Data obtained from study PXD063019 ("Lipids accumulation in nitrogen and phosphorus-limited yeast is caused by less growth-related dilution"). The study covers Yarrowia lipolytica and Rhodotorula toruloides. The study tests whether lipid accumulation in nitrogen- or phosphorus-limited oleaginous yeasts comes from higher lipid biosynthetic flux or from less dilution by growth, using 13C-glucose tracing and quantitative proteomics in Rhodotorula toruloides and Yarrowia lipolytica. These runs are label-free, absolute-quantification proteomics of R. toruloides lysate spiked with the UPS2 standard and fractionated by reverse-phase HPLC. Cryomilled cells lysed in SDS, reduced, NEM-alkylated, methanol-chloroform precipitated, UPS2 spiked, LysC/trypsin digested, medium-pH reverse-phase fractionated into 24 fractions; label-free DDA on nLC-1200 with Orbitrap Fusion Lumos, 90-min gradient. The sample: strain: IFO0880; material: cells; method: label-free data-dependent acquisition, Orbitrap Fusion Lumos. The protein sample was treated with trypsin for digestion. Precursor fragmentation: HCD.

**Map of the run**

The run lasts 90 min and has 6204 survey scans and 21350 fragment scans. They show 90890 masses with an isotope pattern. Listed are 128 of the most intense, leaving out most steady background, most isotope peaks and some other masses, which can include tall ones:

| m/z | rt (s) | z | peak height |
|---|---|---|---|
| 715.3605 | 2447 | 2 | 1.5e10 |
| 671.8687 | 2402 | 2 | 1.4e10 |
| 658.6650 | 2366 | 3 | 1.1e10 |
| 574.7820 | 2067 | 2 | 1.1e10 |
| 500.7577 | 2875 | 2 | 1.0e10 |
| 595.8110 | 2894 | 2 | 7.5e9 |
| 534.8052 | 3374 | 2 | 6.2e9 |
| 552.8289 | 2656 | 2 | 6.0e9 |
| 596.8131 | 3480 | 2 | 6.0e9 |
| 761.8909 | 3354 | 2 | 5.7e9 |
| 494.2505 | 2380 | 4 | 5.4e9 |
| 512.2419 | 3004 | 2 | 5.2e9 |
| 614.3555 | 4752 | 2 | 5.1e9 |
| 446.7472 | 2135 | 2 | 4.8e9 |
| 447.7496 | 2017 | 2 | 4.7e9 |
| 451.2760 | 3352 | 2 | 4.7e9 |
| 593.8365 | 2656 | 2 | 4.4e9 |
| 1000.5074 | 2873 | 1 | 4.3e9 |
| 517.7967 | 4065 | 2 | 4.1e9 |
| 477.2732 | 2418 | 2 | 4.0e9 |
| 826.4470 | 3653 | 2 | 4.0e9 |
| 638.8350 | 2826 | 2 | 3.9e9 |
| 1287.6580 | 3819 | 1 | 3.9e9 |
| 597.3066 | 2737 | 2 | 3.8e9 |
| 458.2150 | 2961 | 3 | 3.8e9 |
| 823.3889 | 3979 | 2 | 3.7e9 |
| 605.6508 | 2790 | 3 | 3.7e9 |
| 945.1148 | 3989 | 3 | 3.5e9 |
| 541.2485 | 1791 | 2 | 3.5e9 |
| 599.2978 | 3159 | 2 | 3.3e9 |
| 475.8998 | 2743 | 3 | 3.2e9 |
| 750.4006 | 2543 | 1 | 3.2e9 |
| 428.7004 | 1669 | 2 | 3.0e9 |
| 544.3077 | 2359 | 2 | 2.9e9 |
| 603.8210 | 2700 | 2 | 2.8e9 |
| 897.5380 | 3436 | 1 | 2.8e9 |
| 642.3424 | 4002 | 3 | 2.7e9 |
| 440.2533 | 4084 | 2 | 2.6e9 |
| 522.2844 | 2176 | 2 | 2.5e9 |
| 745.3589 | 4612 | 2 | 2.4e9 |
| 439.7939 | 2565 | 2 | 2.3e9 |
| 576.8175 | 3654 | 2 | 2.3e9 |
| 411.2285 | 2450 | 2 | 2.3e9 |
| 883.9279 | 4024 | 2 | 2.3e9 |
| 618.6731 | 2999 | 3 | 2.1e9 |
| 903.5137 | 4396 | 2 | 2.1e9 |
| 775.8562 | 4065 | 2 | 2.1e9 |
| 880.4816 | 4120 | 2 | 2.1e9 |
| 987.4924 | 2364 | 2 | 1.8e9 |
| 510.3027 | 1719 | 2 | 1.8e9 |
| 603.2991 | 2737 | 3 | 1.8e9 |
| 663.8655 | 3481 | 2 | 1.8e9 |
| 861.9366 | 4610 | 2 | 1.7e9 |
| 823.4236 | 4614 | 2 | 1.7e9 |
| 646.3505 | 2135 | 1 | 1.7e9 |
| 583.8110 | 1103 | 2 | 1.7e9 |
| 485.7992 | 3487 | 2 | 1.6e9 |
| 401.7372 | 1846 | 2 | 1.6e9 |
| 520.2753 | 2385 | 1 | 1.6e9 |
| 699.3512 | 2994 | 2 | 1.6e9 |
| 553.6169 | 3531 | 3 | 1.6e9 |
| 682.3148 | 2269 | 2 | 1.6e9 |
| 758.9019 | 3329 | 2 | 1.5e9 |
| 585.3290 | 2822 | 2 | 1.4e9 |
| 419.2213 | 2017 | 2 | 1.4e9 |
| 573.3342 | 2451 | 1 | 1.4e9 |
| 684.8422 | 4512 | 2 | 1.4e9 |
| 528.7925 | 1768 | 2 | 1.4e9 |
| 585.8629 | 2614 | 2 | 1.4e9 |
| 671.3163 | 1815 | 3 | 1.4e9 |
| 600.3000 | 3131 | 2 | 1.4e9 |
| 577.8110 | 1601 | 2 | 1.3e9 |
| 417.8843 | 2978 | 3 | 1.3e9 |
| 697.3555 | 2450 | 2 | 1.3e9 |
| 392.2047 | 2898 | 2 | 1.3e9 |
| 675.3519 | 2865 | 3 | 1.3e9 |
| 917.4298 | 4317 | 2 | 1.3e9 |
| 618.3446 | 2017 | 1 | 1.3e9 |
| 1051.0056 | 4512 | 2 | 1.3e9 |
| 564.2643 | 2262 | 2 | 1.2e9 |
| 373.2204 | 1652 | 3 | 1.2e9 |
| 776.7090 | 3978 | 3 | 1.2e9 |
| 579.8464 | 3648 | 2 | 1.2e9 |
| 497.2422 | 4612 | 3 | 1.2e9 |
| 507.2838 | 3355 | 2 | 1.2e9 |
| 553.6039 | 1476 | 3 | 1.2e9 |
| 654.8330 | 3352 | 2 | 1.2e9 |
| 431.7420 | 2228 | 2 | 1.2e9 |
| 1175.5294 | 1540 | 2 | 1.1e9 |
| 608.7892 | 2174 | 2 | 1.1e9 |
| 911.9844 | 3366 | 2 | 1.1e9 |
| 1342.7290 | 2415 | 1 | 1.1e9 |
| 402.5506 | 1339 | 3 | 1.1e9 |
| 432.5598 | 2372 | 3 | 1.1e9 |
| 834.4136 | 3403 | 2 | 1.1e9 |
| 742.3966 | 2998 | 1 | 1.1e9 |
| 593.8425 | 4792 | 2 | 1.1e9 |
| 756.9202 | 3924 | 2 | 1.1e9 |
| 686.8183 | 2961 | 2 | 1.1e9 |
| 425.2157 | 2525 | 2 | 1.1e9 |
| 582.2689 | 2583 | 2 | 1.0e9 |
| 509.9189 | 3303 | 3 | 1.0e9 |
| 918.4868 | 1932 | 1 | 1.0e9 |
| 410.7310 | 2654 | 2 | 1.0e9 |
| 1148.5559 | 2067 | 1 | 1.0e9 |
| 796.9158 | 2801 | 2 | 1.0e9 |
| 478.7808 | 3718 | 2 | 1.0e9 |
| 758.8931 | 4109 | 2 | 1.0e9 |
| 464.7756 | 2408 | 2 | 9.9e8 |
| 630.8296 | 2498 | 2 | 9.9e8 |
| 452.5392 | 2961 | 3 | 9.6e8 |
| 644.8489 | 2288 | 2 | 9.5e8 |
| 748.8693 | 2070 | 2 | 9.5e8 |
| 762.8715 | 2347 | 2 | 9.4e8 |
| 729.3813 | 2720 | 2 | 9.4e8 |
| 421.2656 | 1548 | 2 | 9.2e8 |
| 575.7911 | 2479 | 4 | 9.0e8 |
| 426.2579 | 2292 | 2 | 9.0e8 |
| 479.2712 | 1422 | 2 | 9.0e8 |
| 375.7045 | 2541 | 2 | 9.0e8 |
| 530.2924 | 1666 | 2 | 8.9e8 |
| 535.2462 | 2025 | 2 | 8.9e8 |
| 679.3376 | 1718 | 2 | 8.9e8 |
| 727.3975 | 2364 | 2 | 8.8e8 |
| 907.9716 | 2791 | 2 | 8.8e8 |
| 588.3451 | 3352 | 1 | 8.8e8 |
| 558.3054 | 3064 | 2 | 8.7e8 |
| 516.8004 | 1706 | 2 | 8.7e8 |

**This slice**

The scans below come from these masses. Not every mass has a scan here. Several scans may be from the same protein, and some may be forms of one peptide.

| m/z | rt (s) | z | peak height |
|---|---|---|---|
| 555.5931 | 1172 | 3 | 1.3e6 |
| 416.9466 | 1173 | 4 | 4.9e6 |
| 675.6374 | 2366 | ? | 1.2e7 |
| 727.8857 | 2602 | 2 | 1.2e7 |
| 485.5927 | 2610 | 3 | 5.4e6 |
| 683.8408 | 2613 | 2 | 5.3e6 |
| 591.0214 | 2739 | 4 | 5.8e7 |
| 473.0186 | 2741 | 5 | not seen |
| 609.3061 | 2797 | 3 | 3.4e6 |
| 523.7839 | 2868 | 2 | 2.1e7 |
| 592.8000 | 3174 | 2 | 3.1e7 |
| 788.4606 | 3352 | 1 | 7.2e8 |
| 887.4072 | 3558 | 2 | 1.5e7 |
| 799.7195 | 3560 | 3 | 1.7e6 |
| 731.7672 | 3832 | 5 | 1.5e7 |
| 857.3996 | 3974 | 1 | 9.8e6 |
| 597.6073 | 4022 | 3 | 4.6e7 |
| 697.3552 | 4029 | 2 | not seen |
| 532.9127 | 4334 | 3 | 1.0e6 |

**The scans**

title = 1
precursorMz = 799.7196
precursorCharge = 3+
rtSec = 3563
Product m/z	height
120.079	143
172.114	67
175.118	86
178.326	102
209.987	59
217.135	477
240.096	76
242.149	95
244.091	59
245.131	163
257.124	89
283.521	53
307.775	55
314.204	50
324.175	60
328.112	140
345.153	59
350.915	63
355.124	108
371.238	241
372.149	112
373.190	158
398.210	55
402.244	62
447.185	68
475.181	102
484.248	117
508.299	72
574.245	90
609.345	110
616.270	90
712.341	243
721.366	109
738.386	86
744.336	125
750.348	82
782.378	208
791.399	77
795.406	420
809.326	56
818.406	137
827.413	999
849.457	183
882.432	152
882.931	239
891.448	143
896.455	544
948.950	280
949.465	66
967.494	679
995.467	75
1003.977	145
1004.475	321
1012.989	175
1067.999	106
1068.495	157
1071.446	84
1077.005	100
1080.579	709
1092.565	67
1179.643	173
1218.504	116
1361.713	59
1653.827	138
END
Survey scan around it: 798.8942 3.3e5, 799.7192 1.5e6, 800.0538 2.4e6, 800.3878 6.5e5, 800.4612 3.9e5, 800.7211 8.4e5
Peaks accounted for:
  175.118 y1
  371.238 y3
  508.299 y4
  609.345 y5
  738.386 y6
  795.406 y7
  398.210 y7^2
  896.455 y8
  967.494 y9
  484.248 y9^2
  1080.579 y10
  1179.643 y11
  721.366 y13^2
  1653.827 y15
  827.413 y15^2
  891.448 y16^2
  948.950 y17^2
  1012.989 y18^2
  1077.005 y19^2
  245.131 b2
  373.190 b3
  616.270 b5
  744.336 b6
  1071.446 b9
  1218.504 b10
  818.406 y15-H2O^2
  882.432 y16-H2O^2
  882.931 y16-NH3^2
  1003.977 y18-H2O^2
  1004.475 y18-NH3^2
  1067.999 y19-H2O^2
  1068.495 y19-NH3^2
  217.135 a2
  242.149 internal LQ
  244.091 internal QD
  257.124 internal QQ
  328.112 internal PDD
  372.149 internal QQD
  475.181 internal PDDF
  574.245 internal PDDFV
  120.079 immonium F
Call: MLQQDQPDDFVLATGETHPVR
Confidence in the match: 99%

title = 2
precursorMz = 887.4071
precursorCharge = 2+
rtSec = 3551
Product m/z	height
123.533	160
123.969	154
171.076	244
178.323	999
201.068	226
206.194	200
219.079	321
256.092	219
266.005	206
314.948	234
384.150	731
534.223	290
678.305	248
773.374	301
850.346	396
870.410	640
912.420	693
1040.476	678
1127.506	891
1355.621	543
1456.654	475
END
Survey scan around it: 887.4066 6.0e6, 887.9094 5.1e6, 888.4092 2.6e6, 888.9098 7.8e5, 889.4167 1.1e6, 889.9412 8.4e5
Peaks accounted for:
  678.305 y6
  912.420 y8
  1040.476 y10
  1127.506 y11
  1355.621 y13
  1456.654 y14
  219.079 b2
  534.223 b5
  201.068 b2-H2O
Call: MSVTDLSGAPHGPVDQY
Confidence in the match: 99%

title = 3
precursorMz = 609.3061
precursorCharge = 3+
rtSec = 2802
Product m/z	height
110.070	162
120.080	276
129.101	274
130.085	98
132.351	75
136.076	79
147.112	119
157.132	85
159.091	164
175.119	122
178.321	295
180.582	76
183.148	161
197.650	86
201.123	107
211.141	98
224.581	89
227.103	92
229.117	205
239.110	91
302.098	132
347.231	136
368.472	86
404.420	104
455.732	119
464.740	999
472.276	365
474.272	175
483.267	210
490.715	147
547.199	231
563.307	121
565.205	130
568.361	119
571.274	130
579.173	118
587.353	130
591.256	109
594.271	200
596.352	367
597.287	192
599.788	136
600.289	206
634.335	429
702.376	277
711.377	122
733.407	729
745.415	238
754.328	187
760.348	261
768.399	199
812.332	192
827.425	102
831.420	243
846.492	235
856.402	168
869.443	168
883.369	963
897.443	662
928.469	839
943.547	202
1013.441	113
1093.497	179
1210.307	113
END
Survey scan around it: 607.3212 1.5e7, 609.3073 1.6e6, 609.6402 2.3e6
Peaks accounted for:
  147.112 y1
  347.231 y3
  563.307 y5
  634.335 y6
  733.407 y7
  846.492 y8
  943.547 y9
  472.276 y9^2
  812.332 b7
  883.369 b8
  490.715 b9^2
  1093.497 b10
  129.101 y1-H2O
  130.085 y1-NH3
  110.070 immonium H
  159.091 immonium W
Call: AWTHSDNAPIVATDSIK
Confidence in the match: 99%
Likely also present: RPASAIDGEPEDLGLER, charge 3, m/z 608.97; its peaks: y1 175.119, b5 483.267, y5 587.353, b6 596.352, y6 702.376, b7 711.377, b8 768.399, y7 831.420, b9 897.443, y8 928.469

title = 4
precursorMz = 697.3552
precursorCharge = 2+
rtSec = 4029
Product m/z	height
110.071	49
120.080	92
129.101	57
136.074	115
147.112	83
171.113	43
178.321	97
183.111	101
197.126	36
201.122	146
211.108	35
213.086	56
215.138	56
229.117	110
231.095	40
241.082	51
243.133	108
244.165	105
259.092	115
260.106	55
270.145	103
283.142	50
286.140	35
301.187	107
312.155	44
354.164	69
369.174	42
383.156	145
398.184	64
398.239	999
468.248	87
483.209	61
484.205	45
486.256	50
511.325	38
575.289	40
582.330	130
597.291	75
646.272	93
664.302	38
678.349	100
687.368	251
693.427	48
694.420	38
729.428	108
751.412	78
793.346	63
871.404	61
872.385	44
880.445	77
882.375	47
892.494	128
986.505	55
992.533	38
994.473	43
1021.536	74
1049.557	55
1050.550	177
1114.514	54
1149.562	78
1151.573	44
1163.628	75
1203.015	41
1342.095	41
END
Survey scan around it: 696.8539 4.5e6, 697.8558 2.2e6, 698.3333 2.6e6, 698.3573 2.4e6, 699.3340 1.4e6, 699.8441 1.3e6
Peaks accounted for:
  147.112 y1
  301.187 y3
  398.239 y4
  511.325 y5
  729.428 y7
  892.494 y8
  1021.536 y9
  259.092 b2
  882.375 b7
  129.101 y1-H2O
  241.082 b2-H2O
  354.164 b3-H2O
  483.209 b4-H2O
  646.272 b5-H2O
  793.346 b6-H2O
  231.095 a2
  215.138 internal EL-CO
  243.133 internal EL
  120.080 immonium F
  136.074 immonium Y
Call: EELEYFAIPPGK picked at isotope +1
Confidence in the match: 99%

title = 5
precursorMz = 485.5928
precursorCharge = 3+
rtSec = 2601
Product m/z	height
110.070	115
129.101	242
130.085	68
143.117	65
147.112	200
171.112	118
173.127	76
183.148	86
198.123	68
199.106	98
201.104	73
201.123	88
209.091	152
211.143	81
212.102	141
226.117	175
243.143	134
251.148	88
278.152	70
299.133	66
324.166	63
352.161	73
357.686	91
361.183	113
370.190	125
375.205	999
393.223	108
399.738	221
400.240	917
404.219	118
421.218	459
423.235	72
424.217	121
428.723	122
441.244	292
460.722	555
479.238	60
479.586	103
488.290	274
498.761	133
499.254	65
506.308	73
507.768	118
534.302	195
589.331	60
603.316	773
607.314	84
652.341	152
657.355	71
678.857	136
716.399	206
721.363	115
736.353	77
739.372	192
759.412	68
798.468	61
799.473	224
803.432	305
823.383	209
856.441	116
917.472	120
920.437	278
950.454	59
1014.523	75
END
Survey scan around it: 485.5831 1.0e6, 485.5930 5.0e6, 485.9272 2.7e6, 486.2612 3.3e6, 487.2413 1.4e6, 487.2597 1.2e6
Peaks accounted for:
  147.112 y1
  278.152 y2
  375.205 y3
  488.290 y4
  603.316 y5
  716.399 y6
  803.432 y7
  917.472 y8
  1014.523 y9
  507.768 y9^2
  243.143 b2
  441.244 b4
  652.341 b6
  739.372 b7
  370.190 b7^2
  129.101 y1-H2O
  130.085 y1-NH3
  498.761 y9-H2O^2
  499.254 y9-NH3^2
  226.117 b2-NH3
  423.235 b4-H2O
  424.217 b4-NH3
  721.363 b7-H2O
  361.183 b7-H2O^2
  950.454 b9-NH3
  479.586 parent-H2O^3
  171.112 internal PT-CO
  173.127 internal SL-CO
  183.148 internal IP-CO
  199.106 internal PT
  201.123 internal SL
  211.143 internal IP
  212.102 internal PN
  299.133 internal PNS
Call: NKPTPNSLDIPMK
Confidence in the match: 99%

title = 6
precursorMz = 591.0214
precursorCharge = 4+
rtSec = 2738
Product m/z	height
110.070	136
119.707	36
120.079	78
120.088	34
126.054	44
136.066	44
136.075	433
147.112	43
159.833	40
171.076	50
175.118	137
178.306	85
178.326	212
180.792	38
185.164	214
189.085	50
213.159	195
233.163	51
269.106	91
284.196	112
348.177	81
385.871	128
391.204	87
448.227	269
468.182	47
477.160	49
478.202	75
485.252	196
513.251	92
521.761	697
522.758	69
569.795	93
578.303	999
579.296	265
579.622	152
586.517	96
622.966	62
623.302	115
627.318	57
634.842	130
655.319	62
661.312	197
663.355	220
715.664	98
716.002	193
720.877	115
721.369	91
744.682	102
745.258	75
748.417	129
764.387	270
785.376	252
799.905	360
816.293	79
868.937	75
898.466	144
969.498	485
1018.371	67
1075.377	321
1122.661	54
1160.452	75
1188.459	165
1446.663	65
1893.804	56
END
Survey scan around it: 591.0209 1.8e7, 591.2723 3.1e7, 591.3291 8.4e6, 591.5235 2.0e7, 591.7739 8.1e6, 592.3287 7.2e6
Peaks accounted for:
  175.118 y1
  391.204 y6^2
  448.227 y7^2
  521.761 y8^2
  348.177 y8^3
  578.303 y9^2
  385.871 y9^3
  634.842 y10^2
  663.355 y11^2
  720.877 y12^2
  764.387 y13^2
  799.905 y14^2
  579.296 y15^3
  622.966 y16^3
  661.312 y17^3
  715.664 y18^3
  744.682 y19^3
  627.318 y5-NH3
  513.251 y8-NH3^2
  569.795 y9-NH3^2
  477.160 b4-H2O
  745.258 b6-H2O
  816.293 b7-H2O
  1075.377 b10-H2O
  1188.459 b11-H2O
  189.085 a2
  586.517 parent-H2O^4
  269.106 internal MH
  284.196 internal GIL
  468.182 internal NHES
  110.070 immonium H
  120.079 immonium F
  136.075 immonium Y
  623.302 y16^3 13C
  716.002 y18^3 13C
Call: ESYDMHASN[Deamidated]GILFNHESPRR
Confidence in the match: 99%

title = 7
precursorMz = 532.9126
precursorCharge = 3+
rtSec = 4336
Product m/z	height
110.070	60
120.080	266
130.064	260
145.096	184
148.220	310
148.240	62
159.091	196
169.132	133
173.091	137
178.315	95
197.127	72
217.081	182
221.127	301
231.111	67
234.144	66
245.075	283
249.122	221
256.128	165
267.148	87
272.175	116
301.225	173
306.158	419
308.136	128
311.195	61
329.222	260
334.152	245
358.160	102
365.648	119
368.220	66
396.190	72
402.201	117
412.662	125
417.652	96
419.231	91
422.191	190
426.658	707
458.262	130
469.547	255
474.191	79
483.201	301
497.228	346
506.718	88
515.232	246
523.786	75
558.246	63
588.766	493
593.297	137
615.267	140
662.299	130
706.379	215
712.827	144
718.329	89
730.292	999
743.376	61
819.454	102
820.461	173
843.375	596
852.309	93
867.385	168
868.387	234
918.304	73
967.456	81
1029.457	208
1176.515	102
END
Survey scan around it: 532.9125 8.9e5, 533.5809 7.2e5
Peaks accounted for:
  306.158 y2
  558.246 y4
  615.267 y5
  308.136 y5^2
  730.292 y6
  365.648 y6^2
  843.375 y7
  422.191 y7^2
  1029.457 y8
  515.232 y8^2
  1176.515 y9
  662.299 y10^2
  712.827 y11^2
  173.091 b2
  506.718 y8-NH3^2
  256.128 b3-H2O
  145.096 a2
  221.127 internal TF-CO
  231.111 internal TF-H2O
  249.122 internal TF
  334.152 internal FW
  396.190 internal TFF
  110.070 immonium H
  120.080 immonium F
  159.091 immonium W
Call: ATTFFWIDGHDMR
Confidence in the match: 99%

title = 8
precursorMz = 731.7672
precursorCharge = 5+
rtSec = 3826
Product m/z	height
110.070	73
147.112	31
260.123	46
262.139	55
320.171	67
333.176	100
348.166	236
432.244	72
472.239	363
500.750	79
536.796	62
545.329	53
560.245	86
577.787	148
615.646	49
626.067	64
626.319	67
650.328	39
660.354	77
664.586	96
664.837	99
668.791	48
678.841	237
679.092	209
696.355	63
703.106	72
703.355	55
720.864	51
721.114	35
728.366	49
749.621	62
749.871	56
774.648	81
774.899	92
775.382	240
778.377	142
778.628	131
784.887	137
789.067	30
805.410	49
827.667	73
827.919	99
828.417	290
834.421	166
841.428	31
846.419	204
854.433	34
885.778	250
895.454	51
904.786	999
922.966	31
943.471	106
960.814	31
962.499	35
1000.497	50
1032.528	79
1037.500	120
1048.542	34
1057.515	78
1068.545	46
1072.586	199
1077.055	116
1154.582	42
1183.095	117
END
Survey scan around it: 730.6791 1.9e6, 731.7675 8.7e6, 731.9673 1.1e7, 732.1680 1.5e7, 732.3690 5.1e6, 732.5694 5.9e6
Peaks accounted for:
  147.112 y1
  262.139 y2
  333.176 y3
  432.244 y4
  545.329 y5
  660.354 y6
  775.382 y7
  846.419 y8
  943.471 y9
  472.239 y9^2
  1000.497 y10
  500.750 y10^2
  1057.515 y11
  577.787 y12^2
  854.433 y17^2
  922.966 y18^2
  615.646 y18^3
  696.355 y20^3
  1032.528 y29^3
  348.166 b3
  560.245 b5
  784.887 b14^2
  841.428 b15^2
  805.410 b21^3
  834.421 b22^3
  885.778 b24^3
  904.786 b25^3
  960.814 b27^3
  1037.500 b29^3
  320.171 a3
  728.366 parent-NH3^5
  110.070 immonium H
Call: [Gln->pyro-Glu]-QVHPDPSLLTRPEDIEHNRPVSPGGPADDLVADK
Confidence in the match: 99%

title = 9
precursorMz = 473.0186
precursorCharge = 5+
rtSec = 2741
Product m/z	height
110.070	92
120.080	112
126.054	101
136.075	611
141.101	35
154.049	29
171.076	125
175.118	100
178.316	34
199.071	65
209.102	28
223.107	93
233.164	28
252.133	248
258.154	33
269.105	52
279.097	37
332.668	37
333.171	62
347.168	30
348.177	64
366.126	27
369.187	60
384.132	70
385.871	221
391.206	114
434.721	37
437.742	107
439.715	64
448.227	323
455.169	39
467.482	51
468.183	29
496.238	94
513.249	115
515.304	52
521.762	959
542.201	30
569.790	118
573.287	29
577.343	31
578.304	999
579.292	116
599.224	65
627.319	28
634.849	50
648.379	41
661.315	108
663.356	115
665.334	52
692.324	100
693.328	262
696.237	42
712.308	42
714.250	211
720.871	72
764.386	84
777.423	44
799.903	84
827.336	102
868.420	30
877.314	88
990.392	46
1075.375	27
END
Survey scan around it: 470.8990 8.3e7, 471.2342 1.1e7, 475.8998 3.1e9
Same neutral mass as scan 6, in a different charge state and at about the same time. The peaks in common include that scan's y9^3, y10^2, y11^2, y12^2, y13^2, y14^2, y15^3 and y17^3.
Peaks accounted for:
  175.118 y1
  515.304 y4
  258.154 y4^2
  391.206 y6^2
  448.227 y7^2
  521.762 y8^2
  348.177 y8^3
  578.304 y9^2
  385.871 y9^3
  634.849 y10^2
  663.356 y11^2
  720.871 y12^2
  764.386 y13^2
  799.903 y14^2
  579.292 y15^3
  661.315 y17^3
  627.319 y5-NH3
  439.715 y7-NH3^2
  513.249 y8-NH3^2
  569.790 y9-NH3^2
  199.071 b2-H2O
  1075.375 b10-H2O
  209.102 internal HA
  269.105 internal MH
  279.097 internal YD
  366.126 internal SYD
  384.132 internal DMH
  455.169 internal DMHA
  468.183 internal NHES
  110.070 immonium H
  120.080 immonium F
  136.075 immonium Y
Call: ESYDMHASN[Deamidated]GILFNHESPRR
Confidence in the match: 99%

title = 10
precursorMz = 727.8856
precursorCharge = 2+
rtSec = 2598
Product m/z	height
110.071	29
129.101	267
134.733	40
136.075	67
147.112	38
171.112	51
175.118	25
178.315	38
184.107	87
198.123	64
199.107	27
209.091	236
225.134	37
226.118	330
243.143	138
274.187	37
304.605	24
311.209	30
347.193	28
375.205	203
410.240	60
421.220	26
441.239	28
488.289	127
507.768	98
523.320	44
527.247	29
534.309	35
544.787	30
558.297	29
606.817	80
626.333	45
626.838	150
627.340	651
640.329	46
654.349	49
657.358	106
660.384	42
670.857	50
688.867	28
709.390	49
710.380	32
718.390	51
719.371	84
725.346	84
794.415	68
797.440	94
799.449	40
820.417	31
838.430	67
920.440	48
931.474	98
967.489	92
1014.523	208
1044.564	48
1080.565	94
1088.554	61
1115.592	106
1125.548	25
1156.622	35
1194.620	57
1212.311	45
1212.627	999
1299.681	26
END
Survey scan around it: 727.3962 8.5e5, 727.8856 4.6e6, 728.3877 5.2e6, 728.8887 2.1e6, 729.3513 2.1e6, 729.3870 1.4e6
The same neutral mass as scan 5, in a different charge state and at about the same time. The peaks in common include that scan's b2, b4, y1, y3, y4, y9 and y9^2.
Peaks accounted for:
  147.112 y1
  375.205 y3
  488.289 y4
  1014.523 y9
  507.768 y9^2
  1115.592 y10
  558.297 y10^2
  1212.627 y11
  606.817 y11^2
  670.857 y12^2
  243.143 b2
  441.239 b4
  967.489 b9
  1080.565 b10
  129.101 y1-H2O
  1194.620 y11-H2O
  225.134 b2-H2O
  226.118 b2-NH3
  719.371 parent-NH3^2
  171.112 internal PT-CO
  199.107 internal PT
  527.247 internal PNSLD
  640.329 internal PNSLDI
Call: NKPTPNSLDIPMK
Confidence in the match: 99%

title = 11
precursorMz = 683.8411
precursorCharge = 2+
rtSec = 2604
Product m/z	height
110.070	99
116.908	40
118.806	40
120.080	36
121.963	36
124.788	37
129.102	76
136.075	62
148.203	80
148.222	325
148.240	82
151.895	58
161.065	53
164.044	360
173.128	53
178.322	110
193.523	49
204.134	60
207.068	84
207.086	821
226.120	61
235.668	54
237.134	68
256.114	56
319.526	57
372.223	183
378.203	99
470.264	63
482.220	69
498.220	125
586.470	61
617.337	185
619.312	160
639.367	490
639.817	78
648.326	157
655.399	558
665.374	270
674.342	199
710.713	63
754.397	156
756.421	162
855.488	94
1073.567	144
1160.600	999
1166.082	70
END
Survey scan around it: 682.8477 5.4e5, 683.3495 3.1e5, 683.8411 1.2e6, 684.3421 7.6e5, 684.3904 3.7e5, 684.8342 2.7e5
Peaks accounted for: no ion series assigned
Call: unassigned

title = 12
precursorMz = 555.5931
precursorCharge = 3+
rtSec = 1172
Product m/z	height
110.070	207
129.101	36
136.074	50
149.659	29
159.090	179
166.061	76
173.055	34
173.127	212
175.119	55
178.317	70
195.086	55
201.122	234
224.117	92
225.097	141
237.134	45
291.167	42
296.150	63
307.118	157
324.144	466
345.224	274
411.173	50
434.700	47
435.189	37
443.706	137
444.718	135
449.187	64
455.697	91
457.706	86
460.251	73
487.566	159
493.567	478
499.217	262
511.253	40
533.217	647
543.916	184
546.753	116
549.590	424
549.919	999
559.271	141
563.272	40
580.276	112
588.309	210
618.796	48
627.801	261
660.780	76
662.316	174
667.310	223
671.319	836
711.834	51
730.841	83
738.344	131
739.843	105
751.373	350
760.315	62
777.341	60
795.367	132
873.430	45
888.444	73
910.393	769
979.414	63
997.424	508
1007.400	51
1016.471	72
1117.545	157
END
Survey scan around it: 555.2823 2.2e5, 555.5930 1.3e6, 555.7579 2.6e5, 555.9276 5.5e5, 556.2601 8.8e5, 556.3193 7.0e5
Peaks accounted for:
  175.119 y1
  345.224 y3
  460.251 y4
  588.309 y5
  751.373 y6
  444.718 y7^2
  1117.545 y10
  559.271 y10^2
  627.801 y11^2
  671.319 y12^2
  739.843 y13^2
  493.567 y13^3
  324.144 b2
  411.173 b3
  777.341 b7
  457.706 b8^2
  660.780 b11^2
  618.796 y11-H2O^2
  662.316 y12-H2O^2
  730.841 y13-H2O^2
  296.150 a2
  549.590 parent-H2O^3
  549.919 parent-NH3^3
  173.055 internal DG
  225.097 internal HS
  110.070 immonium H
  136.074 immonium Y
  159.090 immonium W
Call: WHSHTGAHYQDGLR
Confidence in the match: 99%

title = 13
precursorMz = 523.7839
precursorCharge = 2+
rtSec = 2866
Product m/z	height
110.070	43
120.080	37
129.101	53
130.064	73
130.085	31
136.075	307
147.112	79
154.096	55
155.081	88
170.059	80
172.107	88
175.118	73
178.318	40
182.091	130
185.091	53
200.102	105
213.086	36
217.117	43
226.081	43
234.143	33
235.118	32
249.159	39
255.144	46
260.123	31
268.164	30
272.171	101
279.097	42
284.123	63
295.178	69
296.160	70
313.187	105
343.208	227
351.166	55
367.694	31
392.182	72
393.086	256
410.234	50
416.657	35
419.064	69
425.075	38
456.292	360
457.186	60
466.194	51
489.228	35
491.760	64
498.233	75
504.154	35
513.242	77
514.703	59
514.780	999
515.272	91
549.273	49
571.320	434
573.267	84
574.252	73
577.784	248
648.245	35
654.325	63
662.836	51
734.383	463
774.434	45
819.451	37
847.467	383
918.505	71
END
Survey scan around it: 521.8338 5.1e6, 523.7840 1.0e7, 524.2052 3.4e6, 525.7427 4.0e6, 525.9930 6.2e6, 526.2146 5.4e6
Peaks accounted for:
  175.118 y1
  272.171 y2
  343.208 y3
  456.292 y4
  571.320 y5
  734.383 y6
  367.694 y6^2
  847.467 y7
  918.505 y8
  200.102 b2
  313.187 b3
  255.144 y2-NH3
  182.091 b2-H2O
  295.178 b3-H2O
  296.160 b3-NH3
  573.267 b5-H2O
  574.252 b5-NH3
  172.107 a2
  514.780 parent-H2O^2
  515.272 parent-NH3^2
  279.097 internal YD
  392.182 internal LYD
  136.075 immonium Y
Call: QALYDIAPR
Confidence in the match: 99%

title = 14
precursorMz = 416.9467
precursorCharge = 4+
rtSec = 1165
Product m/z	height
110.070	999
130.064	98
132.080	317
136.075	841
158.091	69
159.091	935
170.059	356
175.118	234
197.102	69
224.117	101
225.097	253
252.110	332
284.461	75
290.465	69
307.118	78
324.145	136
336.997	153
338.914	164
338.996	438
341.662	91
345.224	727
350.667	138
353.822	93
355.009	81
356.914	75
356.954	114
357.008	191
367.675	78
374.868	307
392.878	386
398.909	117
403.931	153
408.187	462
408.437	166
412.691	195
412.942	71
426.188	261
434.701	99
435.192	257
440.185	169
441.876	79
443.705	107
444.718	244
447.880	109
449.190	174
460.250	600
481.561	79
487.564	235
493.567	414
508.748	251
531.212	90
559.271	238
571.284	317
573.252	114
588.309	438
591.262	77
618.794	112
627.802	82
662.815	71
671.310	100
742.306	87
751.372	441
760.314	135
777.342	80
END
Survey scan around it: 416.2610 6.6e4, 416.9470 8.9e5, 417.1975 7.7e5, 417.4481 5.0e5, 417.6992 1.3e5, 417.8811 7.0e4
Same neutral mass as scan 12, at another charge and at about the same time. Shared peaks include scan 12's y4, y5, y6, y7^2, y10^2, y11^2, y12^2 and y13^3.
Peaks accounted for:
  175.118 y1
  345.224 y3
  460.250 y4
  588.309 y5
  751.372 y6
  444.718 y7^2
  508.748 y9^2
  559.271 y10^2
  627.802 y11^2
  671.310 y12^2
  447.880 y12^3
  493.567 y13^3
  324.145 b2
  777.342 b7
  158.091 y1-NH3
  571.284 y5-NH3
  367.675 y6-NH3^2
  618.794 y11-H2O^2
  412.691 parent-NH3^4
  197.102 internal HS-CO
  225.097 internal HS
  110.070 immonium H
  136.075 immonium Y
  159.091 immonium W
  412.942 parent-NH3^4 13C
Call: WHSHTGAHYQDGLR
Confidence in the match: 99%

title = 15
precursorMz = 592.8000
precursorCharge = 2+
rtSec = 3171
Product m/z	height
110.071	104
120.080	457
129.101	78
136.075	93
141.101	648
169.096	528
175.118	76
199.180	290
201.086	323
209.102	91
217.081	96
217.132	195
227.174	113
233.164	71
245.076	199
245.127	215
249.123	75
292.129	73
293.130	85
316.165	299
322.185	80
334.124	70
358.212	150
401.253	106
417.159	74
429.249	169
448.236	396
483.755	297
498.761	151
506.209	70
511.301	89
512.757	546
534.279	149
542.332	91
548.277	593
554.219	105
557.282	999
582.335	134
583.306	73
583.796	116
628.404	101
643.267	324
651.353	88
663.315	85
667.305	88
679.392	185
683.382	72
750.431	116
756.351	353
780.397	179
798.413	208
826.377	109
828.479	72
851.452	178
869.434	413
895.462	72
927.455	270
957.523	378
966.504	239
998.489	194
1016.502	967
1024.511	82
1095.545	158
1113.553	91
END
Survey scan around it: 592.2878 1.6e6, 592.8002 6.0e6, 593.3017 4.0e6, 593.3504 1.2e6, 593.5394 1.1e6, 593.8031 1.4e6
Peaks accounted for:
  334.124 y3
  506.209 y5
  643.267 y6
  756.351 y7
  869.434 y8
  1016.502 y9
  1113.553 y10
  557.282 y10^2
  169.096 b2
  316.165 b3
  429.249 b4
  542.332 b5
  679.392 b6
  750.431 b7
  966.504 b9
  483.755 b9^2
  1095.545 b10
  548.277 b10^2
  201.086 y2-H2O
  417.159 y4-H2O
  998.489 y9-H2O
  141.101 a2
  401.253 a4
  583.796 parent-H2O^2
  199.180 internal II-CO
  209.102 internal HA
  217.081 internal TD
  217.132 internal PF-CO
  227.174 internal II
  245.076 internal DE
  245.127 internal PF
  322.185 internal IHA
  358.212 internal PFI
  511.301 internal FIIH
  110.071 immonium H
  120.080 immonium F
Call: APFIIHATDEA
Confidence in the match: 99%

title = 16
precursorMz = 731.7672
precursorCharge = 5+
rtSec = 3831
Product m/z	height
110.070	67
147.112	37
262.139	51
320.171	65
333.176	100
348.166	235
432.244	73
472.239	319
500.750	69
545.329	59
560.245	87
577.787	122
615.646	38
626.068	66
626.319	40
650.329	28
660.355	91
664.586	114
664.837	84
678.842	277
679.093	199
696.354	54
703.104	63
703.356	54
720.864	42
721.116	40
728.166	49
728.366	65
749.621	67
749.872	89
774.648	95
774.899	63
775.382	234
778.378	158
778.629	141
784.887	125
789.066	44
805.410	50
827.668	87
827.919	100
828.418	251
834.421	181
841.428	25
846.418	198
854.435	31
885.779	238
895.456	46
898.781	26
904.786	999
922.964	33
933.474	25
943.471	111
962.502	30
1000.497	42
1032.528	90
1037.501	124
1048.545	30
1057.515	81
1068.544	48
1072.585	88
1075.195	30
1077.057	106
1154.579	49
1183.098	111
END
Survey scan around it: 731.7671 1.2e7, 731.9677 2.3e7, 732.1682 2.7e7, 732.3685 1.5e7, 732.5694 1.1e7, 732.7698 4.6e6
Same precursor as scan 8 and at about the same time. The peaks in common include scan 8's y10^2, y11, y12^2, y17^2, y18^2, y18^3, y20^3 and y29^3.
Peaks accounted for:
  147.112 y1
  262.139 y2
  333.176 y3
  432.244 y4
  545.329 y5
  660.355 y6
  775.382 y7
  846.418 y8
  943.471 y9
  472.239 y9^2
  1000.497 y10
  500.750 y10^2
  1057.515 y11
  577.787 y12^2
  854.435 y17^2
  922.964 y18^2
  615.646 y18^3
  696.354 y20^3
  933.474 y26^3
  1032.528 y29^3
  348.166 b3
  560.245 b5
  784.887 b14^2
  841.428 b15^2
  805.410 b21^3
  834.421 b22^3
  885.779 b24^3
  904.786 b25^3
  1037.501 b29^3
  1075.195 b30^3
  320.171 a3
  728.166 parent-H2O^5
  728.366 parent-NH3^5
  110.070 immonium H
Call: [Gln->pyro-Glu]-QVHPDPSLLTRPEDIEHNRPVSPGGPADDLVADK
Confidence in the match: 99%

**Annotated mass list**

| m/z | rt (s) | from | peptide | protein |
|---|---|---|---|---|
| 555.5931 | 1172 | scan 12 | WHSHTGAHYQDGLR | Laccase (A0A2T0A206) |
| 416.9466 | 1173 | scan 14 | WHSHTGAHYQDGLR | Laccase (A0A2T0A206) |
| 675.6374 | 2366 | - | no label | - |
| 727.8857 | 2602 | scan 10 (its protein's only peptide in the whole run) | NKPTPNSLDIPMK | Carboxypeptidase (A0A2T0A546) (rests on one peptide) |
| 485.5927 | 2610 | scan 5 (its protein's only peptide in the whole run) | NKPTPNSLDIPMK | Carboxypeptidase (A0A2T0A546) (rests on one peptide) |
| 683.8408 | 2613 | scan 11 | no label | - |
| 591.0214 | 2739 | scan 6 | ESYDMHASN[Deamidated]GILFNHESPRR | GDP-mannose 4,6 dehydratase (A0A2S9ZYL1) |
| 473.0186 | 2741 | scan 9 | ESYDMHASN[Deamidated]GILFNHESPRR | GDP-mannose 4,6 dehydratase (A0A2S9ZYL1) |
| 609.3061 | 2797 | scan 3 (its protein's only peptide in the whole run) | AWTHSDNAPIVATDSIK | Uricase (A0A061BG14) (rests on one peptide) |
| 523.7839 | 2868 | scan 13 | QALYDIAPR | BY PROTMAP: gi|472581657|gb|EMS19380.1| cell division control protein Cdc25 [Rhodosporidium toruloides NP11] gi|647398380|emb|CDR42239.1| RHTO0S06e11364g1_1 [Rhodosporidium toruloides] (A0A0K3C9C3) |
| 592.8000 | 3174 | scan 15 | APFIIHATDEA | Laccase (A0A2T0A206) |
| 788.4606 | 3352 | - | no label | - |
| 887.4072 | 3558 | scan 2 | MSVTDLSGAPHGPVDQY | Laccase (A0A2T0A206) |
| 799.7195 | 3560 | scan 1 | MLQQDQPDDFVLATGETHPVR | GDP-mannose 4,6 dehydratase (A0A2S9ZYL1) |
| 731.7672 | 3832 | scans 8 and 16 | [Gln->pyro-Glu]-QVHPDPSLLTRPEDIEHNRPVSPGGPADDLVADK | Proteophosphoglycan ppg1 (A0A0K3C8M9) |
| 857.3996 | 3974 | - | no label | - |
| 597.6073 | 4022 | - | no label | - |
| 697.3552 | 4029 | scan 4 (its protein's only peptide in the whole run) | EELEYFAIPPGK picked at isotope +1 | BY PROTMAP: gi|472586985|gb|EMS24484.1| phosphatase activator [Rhodosporidium toruloides NP11] gi|647394830|emb|CDR36064.1| RHTO0S01e13410g1_1 [Rhodosporidium toruloides] (A0A0K3CDQ1) (rests on one peptide) |
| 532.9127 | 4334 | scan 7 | ATTFFWIDGHDMR | Laccase (A0A2T0A206) |

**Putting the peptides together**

- Scans 1, 6 and 9: 2 peptides of GDP-mannose 4,6 dehydratase (AAT19DRAFT_10989, A0A2S9ZYL1). These scans cover residues 208-227 and 275-295 of its 393 residues.
- Scans 2, 7, 12, 14 and 15: 4 peptides of Laccase (AAT19DRAFT_9364, A0A2T0A206). These scans cover residues 122-146, 232-244 and 540-556 of its 633 residues.